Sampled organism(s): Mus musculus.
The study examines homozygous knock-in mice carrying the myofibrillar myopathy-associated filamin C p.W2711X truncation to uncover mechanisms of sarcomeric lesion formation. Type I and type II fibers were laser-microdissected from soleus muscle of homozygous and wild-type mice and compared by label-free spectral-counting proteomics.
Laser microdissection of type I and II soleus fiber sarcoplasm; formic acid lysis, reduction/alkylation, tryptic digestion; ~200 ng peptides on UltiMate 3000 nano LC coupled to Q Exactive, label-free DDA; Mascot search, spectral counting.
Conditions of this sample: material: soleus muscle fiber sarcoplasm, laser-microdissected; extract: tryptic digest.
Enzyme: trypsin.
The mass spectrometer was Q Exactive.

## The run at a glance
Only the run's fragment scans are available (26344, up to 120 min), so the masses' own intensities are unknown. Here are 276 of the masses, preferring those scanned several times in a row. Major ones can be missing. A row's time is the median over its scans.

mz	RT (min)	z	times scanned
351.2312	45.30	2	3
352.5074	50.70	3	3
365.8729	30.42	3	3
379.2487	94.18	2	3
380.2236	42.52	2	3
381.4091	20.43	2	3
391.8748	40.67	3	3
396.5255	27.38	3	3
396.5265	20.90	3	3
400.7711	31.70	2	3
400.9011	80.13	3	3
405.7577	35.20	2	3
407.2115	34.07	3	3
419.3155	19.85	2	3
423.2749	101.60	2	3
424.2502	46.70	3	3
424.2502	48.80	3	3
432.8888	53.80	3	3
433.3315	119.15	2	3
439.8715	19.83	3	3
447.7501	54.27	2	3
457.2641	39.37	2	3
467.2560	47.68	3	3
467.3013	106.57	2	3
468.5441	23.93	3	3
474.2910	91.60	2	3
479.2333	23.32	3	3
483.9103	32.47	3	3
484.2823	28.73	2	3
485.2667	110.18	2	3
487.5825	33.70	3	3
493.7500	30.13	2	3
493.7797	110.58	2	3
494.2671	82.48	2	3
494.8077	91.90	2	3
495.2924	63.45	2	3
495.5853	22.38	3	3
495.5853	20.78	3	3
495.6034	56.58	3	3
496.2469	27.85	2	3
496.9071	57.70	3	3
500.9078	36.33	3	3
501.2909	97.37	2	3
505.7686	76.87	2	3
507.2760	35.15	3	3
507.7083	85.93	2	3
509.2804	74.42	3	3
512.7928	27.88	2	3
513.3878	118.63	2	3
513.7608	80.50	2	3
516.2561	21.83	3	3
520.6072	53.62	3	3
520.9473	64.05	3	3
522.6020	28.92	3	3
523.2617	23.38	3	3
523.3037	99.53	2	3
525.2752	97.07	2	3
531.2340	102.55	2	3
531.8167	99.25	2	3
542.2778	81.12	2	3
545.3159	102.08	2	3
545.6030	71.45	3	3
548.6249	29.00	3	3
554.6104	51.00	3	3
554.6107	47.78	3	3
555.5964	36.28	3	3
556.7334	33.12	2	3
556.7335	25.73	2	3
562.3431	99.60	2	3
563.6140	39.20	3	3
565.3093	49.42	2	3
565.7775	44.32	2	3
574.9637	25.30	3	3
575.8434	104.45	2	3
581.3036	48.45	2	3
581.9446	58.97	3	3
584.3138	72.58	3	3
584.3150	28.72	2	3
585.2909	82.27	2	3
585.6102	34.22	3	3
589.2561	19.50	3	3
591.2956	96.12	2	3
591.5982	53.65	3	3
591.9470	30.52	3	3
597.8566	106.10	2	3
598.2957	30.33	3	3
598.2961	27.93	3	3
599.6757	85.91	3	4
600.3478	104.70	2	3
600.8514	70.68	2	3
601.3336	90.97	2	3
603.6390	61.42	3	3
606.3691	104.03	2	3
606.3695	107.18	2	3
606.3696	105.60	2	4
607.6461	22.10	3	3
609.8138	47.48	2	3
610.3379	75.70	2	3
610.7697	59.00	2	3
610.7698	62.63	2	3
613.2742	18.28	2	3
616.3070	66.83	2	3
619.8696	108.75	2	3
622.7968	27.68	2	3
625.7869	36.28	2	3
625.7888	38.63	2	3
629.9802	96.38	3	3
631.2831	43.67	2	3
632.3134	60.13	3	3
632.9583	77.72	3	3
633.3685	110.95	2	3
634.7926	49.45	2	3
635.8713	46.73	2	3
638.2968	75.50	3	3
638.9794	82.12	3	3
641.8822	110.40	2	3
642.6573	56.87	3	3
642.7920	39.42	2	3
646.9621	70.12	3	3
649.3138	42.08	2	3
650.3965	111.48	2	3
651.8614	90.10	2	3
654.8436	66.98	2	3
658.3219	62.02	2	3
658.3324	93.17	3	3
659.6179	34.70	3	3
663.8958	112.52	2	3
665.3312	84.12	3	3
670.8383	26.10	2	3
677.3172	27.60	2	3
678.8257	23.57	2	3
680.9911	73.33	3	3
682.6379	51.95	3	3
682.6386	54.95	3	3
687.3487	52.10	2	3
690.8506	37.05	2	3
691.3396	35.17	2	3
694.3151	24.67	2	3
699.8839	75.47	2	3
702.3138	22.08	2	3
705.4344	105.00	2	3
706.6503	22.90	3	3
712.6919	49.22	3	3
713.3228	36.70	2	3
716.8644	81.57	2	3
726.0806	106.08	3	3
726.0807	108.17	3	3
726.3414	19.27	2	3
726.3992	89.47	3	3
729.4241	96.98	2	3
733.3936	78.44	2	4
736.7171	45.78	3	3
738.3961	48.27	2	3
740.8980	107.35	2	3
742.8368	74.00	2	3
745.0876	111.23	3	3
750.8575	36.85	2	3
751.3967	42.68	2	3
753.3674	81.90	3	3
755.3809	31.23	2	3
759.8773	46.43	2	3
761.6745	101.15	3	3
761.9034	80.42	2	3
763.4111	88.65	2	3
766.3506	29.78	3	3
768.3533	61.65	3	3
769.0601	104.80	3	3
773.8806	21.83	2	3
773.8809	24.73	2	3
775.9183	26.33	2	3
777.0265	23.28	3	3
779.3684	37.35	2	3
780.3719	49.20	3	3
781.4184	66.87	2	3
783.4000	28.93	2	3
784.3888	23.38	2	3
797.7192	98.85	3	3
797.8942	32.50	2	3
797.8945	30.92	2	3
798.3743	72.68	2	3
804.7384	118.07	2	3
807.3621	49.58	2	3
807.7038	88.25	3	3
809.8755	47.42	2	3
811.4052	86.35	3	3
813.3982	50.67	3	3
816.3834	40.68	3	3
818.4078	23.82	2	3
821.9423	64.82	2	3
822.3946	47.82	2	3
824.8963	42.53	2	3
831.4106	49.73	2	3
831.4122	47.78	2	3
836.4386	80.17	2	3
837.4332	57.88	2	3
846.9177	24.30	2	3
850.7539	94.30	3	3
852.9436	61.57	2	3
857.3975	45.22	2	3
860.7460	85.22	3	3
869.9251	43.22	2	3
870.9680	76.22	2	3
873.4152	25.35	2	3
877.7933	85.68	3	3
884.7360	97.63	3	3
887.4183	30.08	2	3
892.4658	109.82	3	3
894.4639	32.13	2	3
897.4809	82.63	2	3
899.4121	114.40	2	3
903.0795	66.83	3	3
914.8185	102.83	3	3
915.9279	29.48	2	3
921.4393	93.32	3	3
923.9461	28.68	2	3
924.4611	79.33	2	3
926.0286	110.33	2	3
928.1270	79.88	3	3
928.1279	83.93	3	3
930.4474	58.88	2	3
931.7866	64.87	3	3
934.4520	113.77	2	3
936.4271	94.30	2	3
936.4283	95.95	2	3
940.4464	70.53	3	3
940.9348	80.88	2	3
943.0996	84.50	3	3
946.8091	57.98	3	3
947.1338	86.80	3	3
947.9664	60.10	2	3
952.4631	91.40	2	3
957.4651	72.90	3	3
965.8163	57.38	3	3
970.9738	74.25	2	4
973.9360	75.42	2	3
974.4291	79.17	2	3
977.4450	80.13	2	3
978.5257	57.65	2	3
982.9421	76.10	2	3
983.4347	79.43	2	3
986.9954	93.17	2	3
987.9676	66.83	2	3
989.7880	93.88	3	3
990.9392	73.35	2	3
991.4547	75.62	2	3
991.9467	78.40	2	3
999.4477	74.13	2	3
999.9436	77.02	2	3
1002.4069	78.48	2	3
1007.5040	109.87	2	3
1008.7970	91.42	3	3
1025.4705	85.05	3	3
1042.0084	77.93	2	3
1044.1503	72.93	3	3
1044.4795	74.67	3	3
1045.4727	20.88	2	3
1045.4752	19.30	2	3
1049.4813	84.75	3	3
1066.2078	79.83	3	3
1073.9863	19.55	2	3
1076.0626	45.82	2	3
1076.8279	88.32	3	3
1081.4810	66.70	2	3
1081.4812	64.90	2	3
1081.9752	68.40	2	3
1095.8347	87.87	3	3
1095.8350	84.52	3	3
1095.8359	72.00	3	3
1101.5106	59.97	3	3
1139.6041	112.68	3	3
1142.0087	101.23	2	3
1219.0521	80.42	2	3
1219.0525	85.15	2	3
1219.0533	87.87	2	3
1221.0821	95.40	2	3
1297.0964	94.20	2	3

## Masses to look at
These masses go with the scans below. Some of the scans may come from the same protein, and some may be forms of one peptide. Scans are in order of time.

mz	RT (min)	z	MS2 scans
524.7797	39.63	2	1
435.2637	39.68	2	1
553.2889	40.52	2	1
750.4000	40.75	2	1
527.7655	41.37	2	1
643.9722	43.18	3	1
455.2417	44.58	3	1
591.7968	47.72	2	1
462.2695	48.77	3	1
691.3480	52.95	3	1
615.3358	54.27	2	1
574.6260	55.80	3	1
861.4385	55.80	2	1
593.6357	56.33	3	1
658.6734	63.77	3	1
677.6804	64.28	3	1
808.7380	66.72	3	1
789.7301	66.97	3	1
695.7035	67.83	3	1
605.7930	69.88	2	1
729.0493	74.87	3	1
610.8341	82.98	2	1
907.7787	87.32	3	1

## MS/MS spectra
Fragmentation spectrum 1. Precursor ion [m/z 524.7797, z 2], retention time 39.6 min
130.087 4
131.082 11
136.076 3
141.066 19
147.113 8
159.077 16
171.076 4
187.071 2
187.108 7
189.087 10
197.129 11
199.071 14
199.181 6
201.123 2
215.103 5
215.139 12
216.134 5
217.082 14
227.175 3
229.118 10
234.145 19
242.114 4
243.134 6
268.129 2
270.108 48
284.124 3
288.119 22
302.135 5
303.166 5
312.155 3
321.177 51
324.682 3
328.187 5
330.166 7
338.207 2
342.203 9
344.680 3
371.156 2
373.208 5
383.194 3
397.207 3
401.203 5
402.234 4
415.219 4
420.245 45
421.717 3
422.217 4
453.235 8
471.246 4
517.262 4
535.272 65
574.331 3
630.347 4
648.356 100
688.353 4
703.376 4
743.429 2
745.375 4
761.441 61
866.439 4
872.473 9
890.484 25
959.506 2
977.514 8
Shortlist:
  ASEIIDVSSK (confidence 99%)
Ions assigned: y6 (648.356); y5 (535.272); y7 (761.441); y3 (321.177); b3-H2O (270.108); y4 (420.245); y8 (890.484); b3 (288.119); y2 (234.145); b2-H2O (141.066); b2 (159.077); int SE-H2O (199.071); int SE (217.082); int EI-CO (215.139); a2 (131.082); int SE-CO (189.087); int ID (229.118); int IID (342.203); y8-H2O (872.473); y9 (977.514); y1 (147.113); int SEI (330.166); int VS (187.108); int II-CO (199.181); int EI (243.134); y2-H2O (216.134); b4 (401.203); int IDV (328.187); int DVS (302.135); a4 (373.208); int DV (215.103); y3-H2O (303.166); y1-NH3 (130.087); int IDVS (415.219); y6-H2O (630.347); y5-H2O (517.262); y4-H2O (402.234); int EIID (471.246); y6(2+) (324.682); int SEI-H2O (312.155); b4-H2O (383.194); int DVS-H2O (284.124); int II (227.175); y7-H2O (743.429); int ID-CO (201.123); y9-H2O (959.506)

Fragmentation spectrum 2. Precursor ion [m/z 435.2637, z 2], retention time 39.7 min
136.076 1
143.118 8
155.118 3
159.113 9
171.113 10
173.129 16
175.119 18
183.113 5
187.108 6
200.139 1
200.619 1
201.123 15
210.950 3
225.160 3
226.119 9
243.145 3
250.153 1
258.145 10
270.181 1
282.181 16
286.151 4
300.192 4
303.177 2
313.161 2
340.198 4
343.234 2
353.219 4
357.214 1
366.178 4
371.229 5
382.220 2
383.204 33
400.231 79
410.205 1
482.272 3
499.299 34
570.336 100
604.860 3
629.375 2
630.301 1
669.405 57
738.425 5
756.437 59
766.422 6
Shortlist:
  LSVAVPQR (confidence 99%)
Ions assigned: y5 (570.336); y3 (400.231); y7 (756.437); y6 (669.405); y4 (499.299); y3-NH3 (383.204); y1 (175.119); a2 (173.129); b3-H2O (282.181); b2 (201.123); int SVA (258.145); int VA (171.113); int SV-CO (159.113); int PQ (226.119); int VA-CO (143.118); int SV (187.108); y7-H2O (738.425); b2-H2O (183.113); b4 (371.229); y2-NH3 (286.151); b3 (300.192); b4-H2O (353.219); y4-NH3 (482.272); a4 (343.234); y3-H2O (382.220); y2 (303.177); int SVAV (357.214); y4(2+) (250.153); int VAV (270.181)

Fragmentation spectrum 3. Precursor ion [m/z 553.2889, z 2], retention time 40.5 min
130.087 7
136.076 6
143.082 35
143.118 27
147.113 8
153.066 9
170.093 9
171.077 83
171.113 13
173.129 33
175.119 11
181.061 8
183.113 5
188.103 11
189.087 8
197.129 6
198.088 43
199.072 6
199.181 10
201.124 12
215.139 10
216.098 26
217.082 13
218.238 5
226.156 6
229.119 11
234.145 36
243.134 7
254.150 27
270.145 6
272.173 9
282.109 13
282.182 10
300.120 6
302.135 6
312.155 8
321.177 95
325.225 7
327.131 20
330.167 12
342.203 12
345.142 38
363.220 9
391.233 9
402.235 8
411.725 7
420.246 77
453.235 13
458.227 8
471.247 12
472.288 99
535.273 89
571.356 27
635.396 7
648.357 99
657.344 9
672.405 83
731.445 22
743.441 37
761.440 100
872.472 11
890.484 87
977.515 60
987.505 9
Compared with scan 1, this peptide measures about 57.02 Da heavier. Recurring here: scan 1's y2, y3, y4, y5, y6, y7, y8 and y9. Shifted by that mass: that scan's b2 to 216.098, b3 to 345.142, b4 to 458.227.
Shortlist:
  (+57.02)-ASEIIDVSSK (confidence 90%)
Ions assigned: y7 (761.440); y6 (648.357); y3 (321.177); y5 (535.273); y8 (890.484); y4 (420.246); y9 (977.515); b2-H2O (198.088); b3 (345.142); y2 (234.145); b2 (216.098); b3-H2O (327.131); int SE (217.082); int ID-CO (201.124); int SEI (330.167); int EIID (471.247); int IID (342.203); a2 (188.103); y8-H2O (872.472); int ID (229.119); int EI-CO (215.139); b4 (458.227); y4-H2O (402.235); int SE-CO (189.087); int SEI-H2O (312.155); y1 (147.113); int EI (243.134); y1-NH3 (130.087); int DVS (302.135); int SE-H2O (199.072)

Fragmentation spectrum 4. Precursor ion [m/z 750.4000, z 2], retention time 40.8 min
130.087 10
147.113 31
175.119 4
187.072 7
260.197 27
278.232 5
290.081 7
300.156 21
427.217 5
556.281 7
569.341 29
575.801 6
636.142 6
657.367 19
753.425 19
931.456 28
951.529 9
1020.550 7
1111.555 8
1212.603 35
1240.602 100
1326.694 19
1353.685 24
Shortlist:
  GELLRPSPTC(+57.02)EIK (confidence 99%)
Ions assigned: b11 (1240.602); a11 (1212.603); y1 (147.113); b5 (569.341); y8 (931.456); y2 (260.197); b12 (1353.685); b3 (300.156); b7 (753.425); y11(2+) (657.367); y1-NH3 (130.087); b9 (951.529); b10 (1111.555); b10(2+) (556.281); int C(+57.02)E (290.081); b2 (187.072)

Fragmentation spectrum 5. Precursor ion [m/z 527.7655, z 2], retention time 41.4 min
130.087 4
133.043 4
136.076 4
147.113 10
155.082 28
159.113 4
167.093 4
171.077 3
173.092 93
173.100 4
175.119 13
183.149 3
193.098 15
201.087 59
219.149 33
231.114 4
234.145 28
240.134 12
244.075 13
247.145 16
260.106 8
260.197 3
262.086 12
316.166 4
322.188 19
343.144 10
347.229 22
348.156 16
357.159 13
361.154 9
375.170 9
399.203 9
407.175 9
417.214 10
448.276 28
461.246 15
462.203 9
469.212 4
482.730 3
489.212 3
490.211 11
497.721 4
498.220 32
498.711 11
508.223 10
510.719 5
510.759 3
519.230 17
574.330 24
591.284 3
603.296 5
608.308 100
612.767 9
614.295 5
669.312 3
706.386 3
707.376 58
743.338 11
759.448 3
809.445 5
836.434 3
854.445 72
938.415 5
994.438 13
Shortlist:
  AEFVC(+57.02)TISK (confidence 99%)
Ions assigned: y5 (608.308); a2 (173.092); y7 (854.445); b2 (201.087); y6 (707.376); int FV-CO (219.149); y2 (234.145); y4 (448.276); y3 (347.229); int FV (247.145); b3 (348.156); int C(+57.02)TI-H2O (357.159); int C(+57.02)T-H2O (244.075); int C(+57.02)T (262.086); int VC(+57.02)T-H2O (343.144); y1 (147.113); int FVC(+57.02)T (508.223); int FVC(+57.02) (407.175); int VC(+57.02)T (361.154); int C(+57.02)TI (375.170); int C(+57.02)TIS (462.203); int VC(+57.02) (260.106); y1-NH3 (130.087); immonium C(cam) (133.043); y7-H2O (836.434); y5-NH3 (591.284)

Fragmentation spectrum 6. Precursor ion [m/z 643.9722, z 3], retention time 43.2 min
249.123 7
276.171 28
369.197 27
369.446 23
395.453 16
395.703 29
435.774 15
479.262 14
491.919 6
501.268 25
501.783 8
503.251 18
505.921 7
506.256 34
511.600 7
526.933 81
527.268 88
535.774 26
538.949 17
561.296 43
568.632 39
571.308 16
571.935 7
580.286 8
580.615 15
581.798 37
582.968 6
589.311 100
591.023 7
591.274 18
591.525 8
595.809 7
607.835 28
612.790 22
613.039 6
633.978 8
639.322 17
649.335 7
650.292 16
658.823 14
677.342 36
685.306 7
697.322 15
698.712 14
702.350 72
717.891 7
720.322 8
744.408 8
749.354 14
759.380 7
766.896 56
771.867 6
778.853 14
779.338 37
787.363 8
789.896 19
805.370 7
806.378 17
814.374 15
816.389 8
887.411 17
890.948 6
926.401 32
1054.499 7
Shortlist:
  (+57.02)-VFEKDEAKFEC(+57.02)EVSR (confidence 85%)
Ions assigned: b4 (561.296); y6 (779.338); y7 (926.401); a2 (276.171); y14(2+) (887.411); y5 (650.292); y12(2+) (749.354); b6-H2O (787.363); y8 (1054.499); b6 (805.370); y11(2+) (685.306)

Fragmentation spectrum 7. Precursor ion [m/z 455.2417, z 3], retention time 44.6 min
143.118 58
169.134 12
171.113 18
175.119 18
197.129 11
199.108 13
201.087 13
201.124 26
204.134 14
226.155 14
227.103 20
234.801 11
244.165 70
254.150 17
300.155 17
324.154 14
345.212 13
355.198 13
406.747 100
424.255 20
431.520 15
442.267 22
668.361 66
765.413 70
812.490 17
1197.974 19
Shortlist:
  AVEVEAPPEPTPK (confidence 99%)
Ions assigned: y7 (765.413); y2 (244.165); y6 (668.361); a2 (143.118); y4 (442.267); int PE (227.103); y4-H2O (424.255); b2 (171.113); b3 (300.155); int PPE (324.154); y2-H2O (226.155); int EA (201.087); y3 (345.212); int PT (199.108)

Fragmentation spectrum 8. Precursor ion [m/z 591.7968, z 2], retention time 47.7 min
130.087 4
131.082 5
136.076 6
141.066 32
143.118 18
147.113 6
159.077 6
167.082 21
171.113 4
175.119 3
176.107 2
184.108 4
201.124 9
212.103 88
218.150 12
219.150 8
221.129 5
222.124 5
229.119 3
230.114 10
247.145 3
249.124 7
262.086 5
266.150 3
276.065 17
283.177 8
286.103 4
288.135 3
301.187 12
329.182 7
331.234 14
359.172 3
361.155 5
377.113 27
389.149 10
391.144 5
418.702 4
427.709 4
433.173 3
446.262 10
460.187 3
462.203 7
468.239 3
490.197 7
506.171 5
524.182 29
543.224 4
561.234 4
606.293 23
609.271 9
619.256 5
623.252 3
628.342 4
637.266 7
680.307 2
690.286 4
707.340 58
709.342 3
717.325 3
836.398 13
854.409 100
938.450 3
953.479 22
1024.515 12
Shortlist:
  GTAVFTC(+57.02)DIAK (confidence 99%)
Ions assigned: y7 (854.409); b3-H2O (212.103); y6 (707.340); b2-H2O (141.066); int FTC(+57.02)D (524.182); int TC(+57.02)D (377.113); y5 (606.293); y8 (953.479); int AV-CO (143.118); int C(+57.02)D (276.065); y3 (331.234); y7-H2O (836.398); a4 (301.187); y9 (1024.515); y2 (218.150); y4 (446.262); int C(+57.02)DI (389.149); b3 (230.114); y2-NH3 (201.124); int VF-CO (219.150); int TC(+57.02)DI (490.197); int FT (249.124); b4 (329.182); b2 (159.077); y1 (147.113); int TC(+57.02) (262.086); a2 (131.082); int FT-CO (221.129); y1-NH3 (130.087); y7(2+) (427.709); y7-H2O(2+) (418.702); int AV (171.113); int C(+57.02)DIA (460.187); y8-H2O(2+) (468.239); int DI (229.119); int VF (247.145)

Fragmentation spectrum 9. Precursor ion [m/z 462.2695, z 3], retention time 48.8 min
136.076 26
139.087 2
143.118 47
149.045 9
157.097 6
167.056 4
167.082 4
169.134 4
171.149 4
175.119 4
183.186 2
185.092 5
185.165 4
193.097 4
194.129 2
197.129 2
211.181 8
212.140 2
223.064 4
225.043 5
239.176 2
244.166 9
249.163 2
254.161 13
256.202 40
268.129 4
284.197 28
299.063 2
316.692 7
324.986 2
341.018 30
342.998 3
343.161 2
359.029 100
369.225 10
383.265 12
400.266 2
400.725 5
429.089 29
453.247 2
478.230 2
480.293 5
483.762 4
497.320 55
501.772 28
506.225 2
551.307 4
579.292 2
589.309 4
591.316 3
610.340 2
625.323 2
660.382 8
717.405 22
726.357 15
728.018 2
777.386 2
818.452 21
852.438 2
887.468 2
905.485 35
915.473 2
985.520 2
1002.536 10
Shortlist:
  (+57.02)-ILVPSTGYPRPK (confidence 70%)
Ions assigned: y4 (497.320); a1 (143.118); a2 (256.202); y8 (905.485); b2 (284.197); y9(2+) (501.772); immonium Y (136.076); y6 (717.405); y7 (818.452); int PR (254.161); b3 (383.265); y9 (1002.536); y2 (244.166); y5 (660.382); int PS-CO (157.097); y7-H2O(2+) (400.725); int PS (185.092); y4-NH3 (480.293); int PS-H2O (167.082); int VP-CO (169.134); y10(2+) (551.307); y4(2+) (249.163); y8(2+) (453.247); y3 (400.266); y8-H2O (887.468); int VP (197.129); int PSTG (343.161); int PSTGY (506.225)

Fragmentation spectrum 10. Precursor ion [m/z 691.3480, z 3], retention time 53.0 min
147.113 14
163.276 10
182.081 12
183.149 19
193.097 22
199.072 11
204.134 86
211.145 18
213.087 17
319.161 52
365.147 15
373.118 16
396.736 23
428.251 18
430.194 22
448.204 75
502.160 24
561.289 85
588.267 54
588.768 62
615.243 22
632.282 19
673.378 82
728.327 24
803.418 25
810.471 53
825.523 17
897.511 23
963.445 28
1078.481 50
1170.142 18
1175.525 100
Shortlist:
  LKGEPLTASPDC(+57.02)EIIEDGK (confidence 99%)
Ions assigned: y10 (1175.525); y2 (204.134); y5 (561.289); y4 (448.204); y10(2+)+i (588.768); y10(2+) (588.267); b8 (810.471); y3 (319.161); y9 (1078.481); y8 (963.445); y7 (803.418); int PDC(+57.02)EII (728.327); int PDC(+57.02)E (502.160); b9 (897.511); b8-H2O(2+) (396.736); int PDC(+57.02)EI (615.243); y4-H2O (430.194); int PL-CO (183.149); b4 (428.251); int PL (211.145); int PD (213.087); int PDC(+57.02) (373.118); y1 (147.113)

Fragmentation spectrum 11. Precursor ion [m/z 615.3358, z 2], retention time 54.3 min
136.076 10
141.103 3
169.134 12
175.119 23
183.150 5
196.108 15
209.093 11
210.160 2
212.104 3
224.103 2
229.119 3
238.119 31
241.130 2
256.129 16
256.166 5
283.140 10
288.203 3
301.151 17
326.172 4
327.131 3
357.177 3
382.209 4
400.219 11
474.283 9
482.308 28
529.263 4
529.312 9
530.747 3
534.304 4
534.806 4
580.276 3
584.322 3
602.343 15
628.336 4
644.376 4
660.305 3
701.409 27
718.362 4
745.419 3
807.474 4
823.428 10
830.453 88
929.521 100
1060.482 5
Shortlist:
  (+57.02)-DKVEVQWLR (confidence 85%)
  D(+57.02)KVEVQWLR (confidence 5%)
Ions assigned (first sequence): y7 (929.521); y6 (830.453); y5 (701.409); y1 (175.119); b2 (301.151); b4-H2O(2+) (256.129); y4 (602.343); b3 (400.219); b2-H2O (283.140); y3 (474.283); y8(2+) (529.312); b3-H2O (382.209); b4 (529.263); b5 (628.336); y2 (288.203); int EVQ (357.177); int VE (229.119)

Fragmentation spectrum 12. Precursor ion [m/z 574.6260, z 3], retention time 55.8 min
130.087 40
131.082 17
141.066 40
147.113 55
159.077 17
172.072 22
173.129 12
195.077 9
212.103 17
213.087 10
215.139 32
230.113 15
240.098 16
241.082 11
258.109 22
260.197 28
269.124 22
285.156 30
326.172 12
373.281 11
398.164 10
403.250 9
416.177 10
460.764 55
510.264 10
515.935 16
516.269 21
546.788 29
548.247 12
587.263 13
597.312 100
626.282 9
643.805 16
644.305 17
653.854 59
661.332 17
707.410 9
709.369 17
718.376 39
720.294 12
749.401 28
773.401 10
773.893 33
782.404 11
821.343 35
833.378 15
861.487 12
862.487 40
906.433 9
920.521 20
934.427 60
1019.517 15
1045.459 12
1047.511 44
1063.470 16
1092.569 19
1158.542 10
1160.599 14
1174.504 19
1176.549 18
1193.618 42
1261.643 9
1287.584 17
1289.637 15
Shortlist:
  GTQEITGDDRFELIK (confidence 99%)
Ions assigned: y10(2+) (597.312); y11(2+) (653.854); y7(2+) (460.764); y1 (147.113); y10 (1193.618); y1-NH3 (130.087); b2-H2O (141.066); y12(2+) (718.376); y13-NH3(2+) (773.893); int IT (215.139); y9(2+) (546.788); y2 (260.197); int QE (258.109); b3-H2O (269.124); y7 (920.521); y9 (1092.569); int TQ-H2O (212.103); y12-H2O(2+) (709.369); a2 (131.082); b2 (159.077); int QE-H2O (240.098); int TQ (230.113); int DRFE (548.247); y3 (373.281); y13(2+) (782.404); b4 (416.177); b4-H2O (398.164); y13-H2O(2+) (773.401); y6(2+) (403.250)

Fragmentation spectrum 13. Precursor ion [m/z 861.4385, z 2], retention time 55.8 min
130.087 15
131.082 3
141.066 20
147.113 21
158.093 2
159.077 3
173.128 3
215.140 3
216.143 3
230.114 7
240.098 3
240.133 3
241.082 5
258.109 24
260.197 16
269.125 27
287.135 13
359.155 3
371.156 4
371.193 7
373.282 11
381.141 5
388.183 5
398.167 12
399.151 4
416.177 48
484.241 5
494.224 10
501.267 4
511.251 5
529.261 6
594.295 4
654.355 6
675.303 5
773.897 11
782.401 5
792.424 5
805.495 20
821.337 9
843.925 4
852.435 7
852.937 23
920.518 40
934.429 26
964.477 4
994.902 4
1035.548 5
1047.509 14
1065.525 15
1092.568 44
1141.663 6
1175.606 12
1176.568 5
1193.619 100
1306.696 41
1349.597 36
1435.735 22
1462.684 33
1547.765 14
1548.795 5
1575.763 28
The same neutral mass as scan 12, in a different charge state and at about the same time. The peaks in common include that scan's b4, y1, y2, y3, y7, y9, y10 and y13(2+).
Shortlist:
  GTQEITGDDRFELIK (confidence 99%)
Ions assigned: y10 (1193.619); b4 (416.177); y9 (1092.568); y11 (1306.696); y7 (920.518); b12 (1349.597); b13 (1462.684); b14 (1575.763); b3-H2O (269.125); int QE (258.109); y12 (1435.735); y1 (147.113); y6 (805.495); b2-H2O (141.066); y2 (260.197); y1-NH3 (130.087); a14 (1547.765); b3 (287.135); b4-H2O (398.167); y10-H2O (1175.606); y3 (373.282); y13-NH3(2+) (773.897); precursor-H2O(2+) (852.435); int QEI (371.193); int TQ (230.114); b5 (529.261); y13(2+) (782.401); b12(2+) (675.303); y8 (1035.548); a4 (388.183); b5-H2O (511.251); a5 (501.267); b4-NH3 (399.151); int QE-H2O (240.098); int TQE (359.155); a2 (131.082); b2 (159.077); int IT (215.140)

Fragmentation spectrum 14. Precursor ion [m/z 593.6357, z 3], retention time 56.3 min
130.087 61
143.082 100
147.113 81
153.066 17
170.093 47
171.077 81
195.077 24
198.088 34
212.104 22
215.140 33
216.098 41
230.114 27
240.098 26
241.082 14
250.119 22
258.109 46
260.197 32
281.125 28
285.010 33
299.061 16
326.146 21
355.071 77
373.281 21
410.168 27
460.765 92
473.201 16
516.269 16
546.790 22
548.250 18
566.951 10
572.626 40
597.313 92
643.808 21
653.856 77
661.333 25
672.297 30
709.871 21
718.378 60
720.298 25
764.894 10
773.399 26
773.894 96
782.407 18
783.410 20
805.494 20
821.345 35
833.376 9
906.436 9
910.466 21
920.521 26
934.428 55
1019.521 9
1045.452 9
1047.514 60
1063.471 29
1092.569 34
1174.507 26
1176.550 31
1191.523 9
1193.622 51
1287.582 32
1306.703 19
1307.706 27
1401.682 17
Against scan 13, this peptide measures about 57.02 Da heavier. The peaks in common include scan 13's y2, y3, y6, y7, y9, y10, y11 and y13(2+). Shifted by that mass: scan 13's b2 to 216.098, b4 to 473.201.
Shortlist:
  (+57.02)-GTQEITGDDRFELIK (confidence 70%)
Ions assigned: y13-NH3(2+) (773.894); y7(2+) (460.765); y10(2+) (597.313); y1 (147.113); y11(2+) (653.856); y1-NH3 (130.087); y12(2+) (718.378); y10 (1193.622); int QE (258.109); b2 (216.098); y9 (1092.569); b2-H2O (198.088); int IT (215.140); y2 (260.197); int TQ (230.114); y11+i (1307.706); y7 (920.521); y13-H2O(2+) (773.399); int QE-H2O (240.098); y9(2+) (546.790); int TQ-H2O (212.104); y3 (373.281); b3-H2O (326.146); y6 (805.494); y11 (1306.703); int DRFE (548.250); y13(2+) (782.407); b4 (473.201)

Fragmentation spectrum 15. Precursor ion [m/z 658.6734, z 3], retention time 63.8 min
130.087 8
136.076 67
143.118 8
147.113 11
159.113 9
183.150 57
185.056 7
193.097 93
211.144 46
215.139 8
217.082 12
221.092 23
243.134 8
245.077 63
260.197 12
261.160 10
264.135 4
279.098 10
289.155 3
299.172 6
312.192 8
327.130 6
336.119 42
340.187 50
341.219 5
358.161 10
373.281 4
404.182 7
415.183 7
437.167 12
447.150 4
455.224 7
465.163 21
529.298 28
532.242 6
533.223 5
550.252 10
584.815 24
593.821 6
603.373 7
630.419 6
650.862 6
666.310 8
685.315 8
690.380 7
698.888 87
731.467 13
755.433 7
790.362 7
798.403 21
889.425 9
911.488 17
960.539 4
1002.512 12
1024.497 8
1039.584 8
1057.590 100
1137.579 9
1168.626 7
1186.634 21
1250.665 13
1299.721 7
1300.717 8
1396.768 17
Shortlist:
  GYDEIPLEPNDKTEILK (confidence 99%)
Ions assigned: y9 (1057.590); a2 (193.097); y12(2+) (698.888); immonium Y (136.076); int DE (245.077); int IP-CO (183.150); int EIP (340.187); int IP (211.144); b3 (336.119); y9(2+) (529.298); y10-H2O(2+) (584.815); b2 (221.092); y10 (1186.634); b4 (465.163); y12 (1396.768); y6 (731.467); a4 (437.167); int DE-CO (217.082); y2 (260.197); y1 (147.113); int DEI (358.161); int YD (279.098); int EI (243.134); int PNDKTE (685.315); int EI-CO (215.139); y11+i (1300.717); int PLEPND (666.310); y9-H2O (1039.584); y1-NH3 (130.087); int PNDK (455.224); y13(2+) (755.433); y11 (1299.721); y10-H2O (1168.626); y5 (603.373); y12-NH3(2+) (690.380); int PND (327.130); y10(2+) (593.821); y8 (960.539); y3 (373.281); b4-H2O (447.150)

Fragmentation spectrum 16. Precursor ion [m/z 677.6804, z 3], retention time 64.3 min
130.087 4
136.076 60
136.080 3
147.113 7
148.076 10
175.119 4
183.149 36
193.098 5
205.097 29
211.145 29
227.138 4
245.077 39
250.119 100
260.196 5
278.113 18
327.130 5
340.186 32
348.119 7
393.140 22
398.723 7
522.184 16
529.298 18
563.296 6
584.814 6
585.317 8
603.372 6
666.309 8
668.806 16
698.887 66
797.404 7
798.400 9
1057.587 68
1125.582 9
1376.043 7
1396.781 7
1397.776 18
Against scan 15, the neutral mass is about 57.02 Da heavier. Shared peaks include that scan's y1, y2, y5, y9, y9(2+), y12 and y12(2+). Moved by the same mass: scan 15's b2 to 278.113, b3 to 393.140, b4 to 522.184.
Shortlist:
  (+57.02)-GYDEIPLEPNDKTEILK (confidence 70%)
Ions assigned: a2 (250.119); y9 (1057.587); y12(2+) (698.887); immonium Y (136.076); int DE (245.077); int IP-CO (183.149); int EIP (340.186); int IP (211.145); b3 (393.140); b2 (278.113); y9(2+) (529.298); b4 (522.184); y15(3+) (585.317); int PLEPND (666.309); y1 (147.113); y12 (1396.781); y10-H2O(2+) (584.814); y5 (603.372); y2 (260.196); int PND (327.130); y1-NH3 (130.087)

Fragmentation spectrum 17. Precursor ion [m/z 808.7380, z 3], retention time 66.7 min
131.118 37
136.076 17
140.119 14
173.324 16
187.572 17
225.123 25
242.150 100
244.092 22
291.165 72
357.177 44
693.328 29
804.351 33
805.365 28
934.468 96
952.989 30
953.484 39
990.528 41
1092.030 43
Shortlist:
  LQDYTGVEKDEVILQC(+57.02)EISK(+57.02) (confidence 20%)
  LQDYTGVEKDEVILQC(+57.02)E(+57.02)ISK (confidence 15%)
Ions assigned (first sequence): b2 (242.150); y7 (934.468); y2 (291.165); b3 (357.177); y18(2+) (1092.030); y16(2+)+i (953.484); y6-NH3 (804.351); y16(2+) (952.989); y5 (693.328); b2-NH3 (225.123); int QD (244.092); immonium Y (136.076)

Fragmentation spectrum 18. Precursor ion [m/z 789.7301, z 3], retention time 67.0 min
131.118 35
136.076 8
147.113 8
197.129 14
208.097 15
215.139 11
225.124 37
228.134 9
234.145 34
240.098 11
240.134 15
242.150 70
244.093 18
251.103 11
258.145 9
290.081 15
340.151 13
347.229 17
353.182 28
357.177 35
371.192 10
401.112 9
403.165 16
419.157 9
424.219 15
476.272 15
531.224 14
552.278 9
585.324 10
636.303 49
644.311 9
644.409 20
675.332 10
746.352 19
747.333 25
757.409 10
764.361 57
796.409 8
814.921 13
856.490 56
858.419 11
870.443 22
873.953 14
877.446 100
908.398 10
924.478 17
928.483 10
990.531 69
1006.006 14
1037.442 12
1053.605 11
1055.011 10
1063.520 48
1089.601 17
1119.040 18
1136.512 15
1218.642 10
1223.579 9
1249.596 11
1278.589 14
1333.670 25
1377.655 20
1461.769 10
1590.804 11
Shortlist:
  LQDYTGVEKDEVILQC(+57.02)EISK (confidence 99%)
Ions assigned: y7 (877.446); b2 (242.150); y8 (990.531); y6 (764.361); y5 (636.303); y18(2+) (1063.520); b2-NH3 (225.124); b3 (357.177); y2 (234.145); y6-NH3 (747.333); y11 (1333.670); b12 (1377.655); y6-H2O (746.352); y19-NH3(2+) (1119.040); int QD (244.093); y3 (347.229); y16(2+) (924.478); y9 (1089.601); int C(+57.02)EI (403.165); int EK-H2O (240.134); int C(+57.02)E (290.081); y4 (476.272); y15(2+) (873.953); int LQC(+57.02)E (531.224); y17(2+) (1006.006); b11 (1278.589); b3-NH3 (340.151); y13 (1590.804); y18-NH3(2+) (1055.011); y10 (1218.642); y12 (1461.769); int EK (258.145); y1 (147.113); immonium Y (136.076)

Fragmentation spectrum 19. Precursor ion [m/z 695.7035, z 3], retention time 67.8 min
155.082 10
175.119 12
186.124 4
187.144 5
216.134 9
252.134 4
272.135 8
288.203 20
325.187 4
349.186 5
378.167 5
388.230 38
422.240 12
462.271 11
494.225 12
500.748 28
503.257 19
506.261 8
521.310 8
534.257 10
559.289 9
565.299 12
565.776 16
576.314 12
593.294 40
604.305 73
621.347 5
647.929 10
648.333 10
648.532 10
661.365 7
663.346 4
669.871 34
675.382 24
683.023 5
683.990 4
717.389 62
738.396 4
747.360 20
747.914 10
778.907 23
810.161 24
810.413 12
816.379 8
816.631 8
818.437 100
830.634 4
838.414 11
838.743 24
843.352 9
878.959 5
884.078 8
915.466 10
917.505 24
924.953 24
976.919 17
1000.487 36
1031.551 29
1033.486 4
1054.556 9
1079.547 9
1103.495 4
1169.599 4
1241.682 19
Shortlist:
  SKYDVPGPPLNVTITDVNR (confidence 99%)
Ions assigned: y7 (818.437); y5 (604.305); y6 (717.389); b5 (593.294); y3 (388.230); y12(2+) (669.871); y9 (1031.551); y8 (917.505); b7 (747.360); y4 (503.257); y11 (1241.682); b4 (494.225); int PPLN (422.240); int PGPPLN (576.314); y1 (175.119); a5 (565.299); int PGPPL (462.271); int PG (155.082); b10 (1054.556); b2 (216.134); int KYDV (506.261); int PPLNV (521.310); y2-NH3 (272.135); y12-NH3(2+) (661.365); int PGPP (349.186); int YDV (378.167); y11(2+) (621.347); int PLN (325.187); y4(2+) (252.134); y14-NH3(2+) (738.396)

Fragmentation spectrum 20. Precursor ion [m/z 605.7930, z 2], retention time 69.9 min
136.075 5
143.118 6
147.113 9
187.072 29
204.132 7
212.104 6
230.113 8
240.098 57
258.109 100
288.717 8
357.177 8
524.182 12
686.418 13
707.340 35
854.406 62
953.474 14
Relative to scan 8, this peptide measures about 27.99 Da heavier. The peaks in common include that scan's y1, y6, y7 and y8. Shifted by that mass: that scan's b2 to 187.072, b3 to 258.109, b4 to 357.177.
Shortlist:
  (+27.99)-GTAVFTC(+57.02)DIAK (confidence 80%)
  GT(+27.99)AVFTC(+57.02)DIAK (confidence 5%)
Ions assigned (first sequence): b3 (258.109); y7 (854.406); b3-H2O (240.098); y6 (707.340); b2 (187.072); y8 (953.474); int FTC(+57.02)D (524.182); y1 (147.113); b4 (357.177); a3 (230.113)

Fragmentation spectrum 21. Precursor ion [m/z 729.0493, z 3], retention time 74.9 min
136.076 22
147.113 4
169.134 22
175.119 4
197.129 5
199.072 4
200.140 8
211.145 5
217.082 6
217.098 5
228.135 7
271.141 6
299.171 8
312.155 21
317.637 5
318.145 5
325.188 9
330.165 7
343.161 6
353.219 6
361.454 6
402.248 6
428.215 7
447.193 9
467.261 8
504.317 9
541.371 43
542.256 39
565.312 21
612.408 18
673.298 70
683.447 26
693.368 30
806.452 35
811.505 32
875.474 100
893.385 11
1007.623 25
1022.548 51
Shortlist:
  (+57.02)-VAAENMYGVGEPVQAAPIIAK (confidence 75%)
Ions assigned: b6 (673.298); y5 (541.371); b5 (542.256); y8 (811.505); y7 (683.447); y10 (1007.623); immonium Y (136.076); int PV-CO (169.134); y6 (612.408); b8 (893.385); y10(2+) (504.317); int PVQ (325.188); b3 (299.171); int PVQAA (467.261); a2 (200.140); b2 (228.135); b4 (428.215); int QAA (271.141); int AAPI (353.219); int GVGE (343.161); int PI (211.145); int PV (197.129); y1 (147.113)

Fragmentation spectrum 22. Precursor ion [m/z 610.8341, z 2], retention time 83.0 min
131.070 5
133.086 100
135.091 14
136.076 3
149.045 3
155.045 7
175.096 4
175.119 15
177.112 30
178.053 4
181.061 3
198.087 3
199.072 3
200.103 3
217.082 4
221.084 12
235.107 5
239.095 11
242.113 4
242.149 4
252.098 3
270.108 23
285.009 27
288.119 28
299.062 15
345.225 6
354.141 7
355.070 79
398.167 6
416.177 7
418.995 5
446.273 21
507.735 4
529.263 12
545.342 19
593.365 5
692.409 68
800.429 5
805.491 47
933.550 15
Shortlist:
  (+27.99)-TSAQLFVTGIR (confidence 80%)
  TS(+27.99)AQLFVTGIR (confidence 5%)
  T(+27.99)SAQLFVTGIR (confidence 5%)
Ions assigned (first sequence): y6 (692.409); y7 (805.491); b3 (288.119); b3-H2O (270.108); y4 (446.273); y5 (545.342); y1 (175.119); y8 (933.550); b5 (529.263); b4 (416.177); y3 (345.225); b4-H2O (398.167); int QL (242.149); b2 (217.082); b2-H2O (199.072); int AQ (200.103)

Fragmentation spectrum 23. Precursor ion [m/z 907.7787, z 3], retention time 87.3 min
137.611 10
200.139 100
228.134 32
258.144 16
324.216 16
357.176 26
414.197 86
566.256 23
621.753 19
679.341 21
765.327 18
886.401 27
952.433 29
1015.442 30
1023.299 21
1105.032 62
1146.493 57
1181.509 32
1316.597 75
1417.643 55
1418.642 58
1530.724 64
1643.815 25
Shortlist:
  (+57.02)-VAEGVPTTEHLLTGLMEGQEYSFR (confidence 40%)
Ions assigned: a2 (200.139); b4 (414.197); y11 (1316.597); y13 (1530.724); y19(2+) (1105.032); y12+i (1418.642); y9 (1146.493); y12 (1417.643); b2 (228.134); y8 (1015.442); y7 (886.401); b3 (357.176); y14 (1643.815); int PTTEH (566.256); int PTTEHL (679.341)

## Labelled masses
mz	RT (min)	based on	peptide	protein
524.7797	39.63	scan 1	ASEIIDVSSK	Ttn
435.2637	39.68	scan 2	LSVAVPQR	Ttn
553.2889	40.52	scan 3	(+57.02)-ASEIIDVSSK	Ttn
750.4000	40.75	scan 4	GELLRPSPTC(+57.02)EIK	Ttn
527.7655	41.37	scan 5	AEFVC(+57.02)TISK	Ttn
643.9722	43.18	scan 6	(+57.02)-VFEKDEAKFEC(+57.02)EVSR	Ttn
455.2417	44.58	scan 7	AVEVEAPPEPTPK	Ttn
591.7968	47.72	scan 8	GTAVFTC(+57.02)DIAK	Ttn
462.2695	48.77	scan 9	(+57.02)-ILVPSTGYPRPK (uncertain)	Ttn, if the peptide is right
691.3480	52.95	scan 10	LKGEPLTASPDC(+57.02)EIIEDGK	Ttn
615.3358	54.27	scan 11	(+57.02)-DKVEVQWLR (site uncertain)	Ttn
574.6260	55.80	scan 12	GTQEITGDDRFELIK	Ttn
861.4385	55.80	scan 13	GTQEITGDDRFELIK	Ttn
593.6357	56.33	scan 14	(+57.02)-GTQEITGDDRFELIK (uncertain)	Ttn, if the peptide is right
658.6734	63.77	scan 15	GYDEIPLEPNDKTEILK	Ttn
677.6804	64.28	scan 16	(+57.02)-GYDEIPLEPNDKTEILK (uncertain)	Ttn, if the peptide is right
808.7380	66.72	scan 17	LQDYTGVEKDEVILQC(+57.02)EISK(+57.02) (only a guess)	Ttn, if the peptide is right
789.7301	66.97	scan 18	LQDYTGVEKDEVILQC(+57.02)EISK	Ttn
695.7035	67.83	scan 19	SKYDVPGPPLNVTITDVNR	Ttn
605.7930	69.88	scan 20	(+27.99)-GTAVFTC(+57.02)DIAK (site uncertain)	Ttn
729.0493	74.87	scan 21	(+57.02)-VAAENMYGVGEPVQAAPIIAK (uncertain)	Ttn, if the peptide is right
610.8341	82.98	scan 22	(+27.99)-TSAQLFVTGIR (site uncertain)	Ttn
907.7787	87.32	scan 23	(+57.02)-VAEGVPTTEHLLTGLMEGQEYSFR (only a guess)	Ttn, if the peptide is right

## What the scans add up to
- Scans 1, 2, 3, 4, 5, 6, 7, 8, 10, 11, 12, 13, 15, 18, 19, 20 and 22: 14 peptides of Titin (Ttn, A2ASS6). These scans cover residues 9912-9921, 10356-10363, 12775-12787, 13110-13120, 13130-13146, 13222-13234, 13352-13362, 13574-13592, 13640-13654, 13664-13678, 13813-13832, 14358-14366, 14727-14735 and 14975-14993 of its 35213 residues. Scans 9, 14, 16, 17, 21 and 23 may belong here too.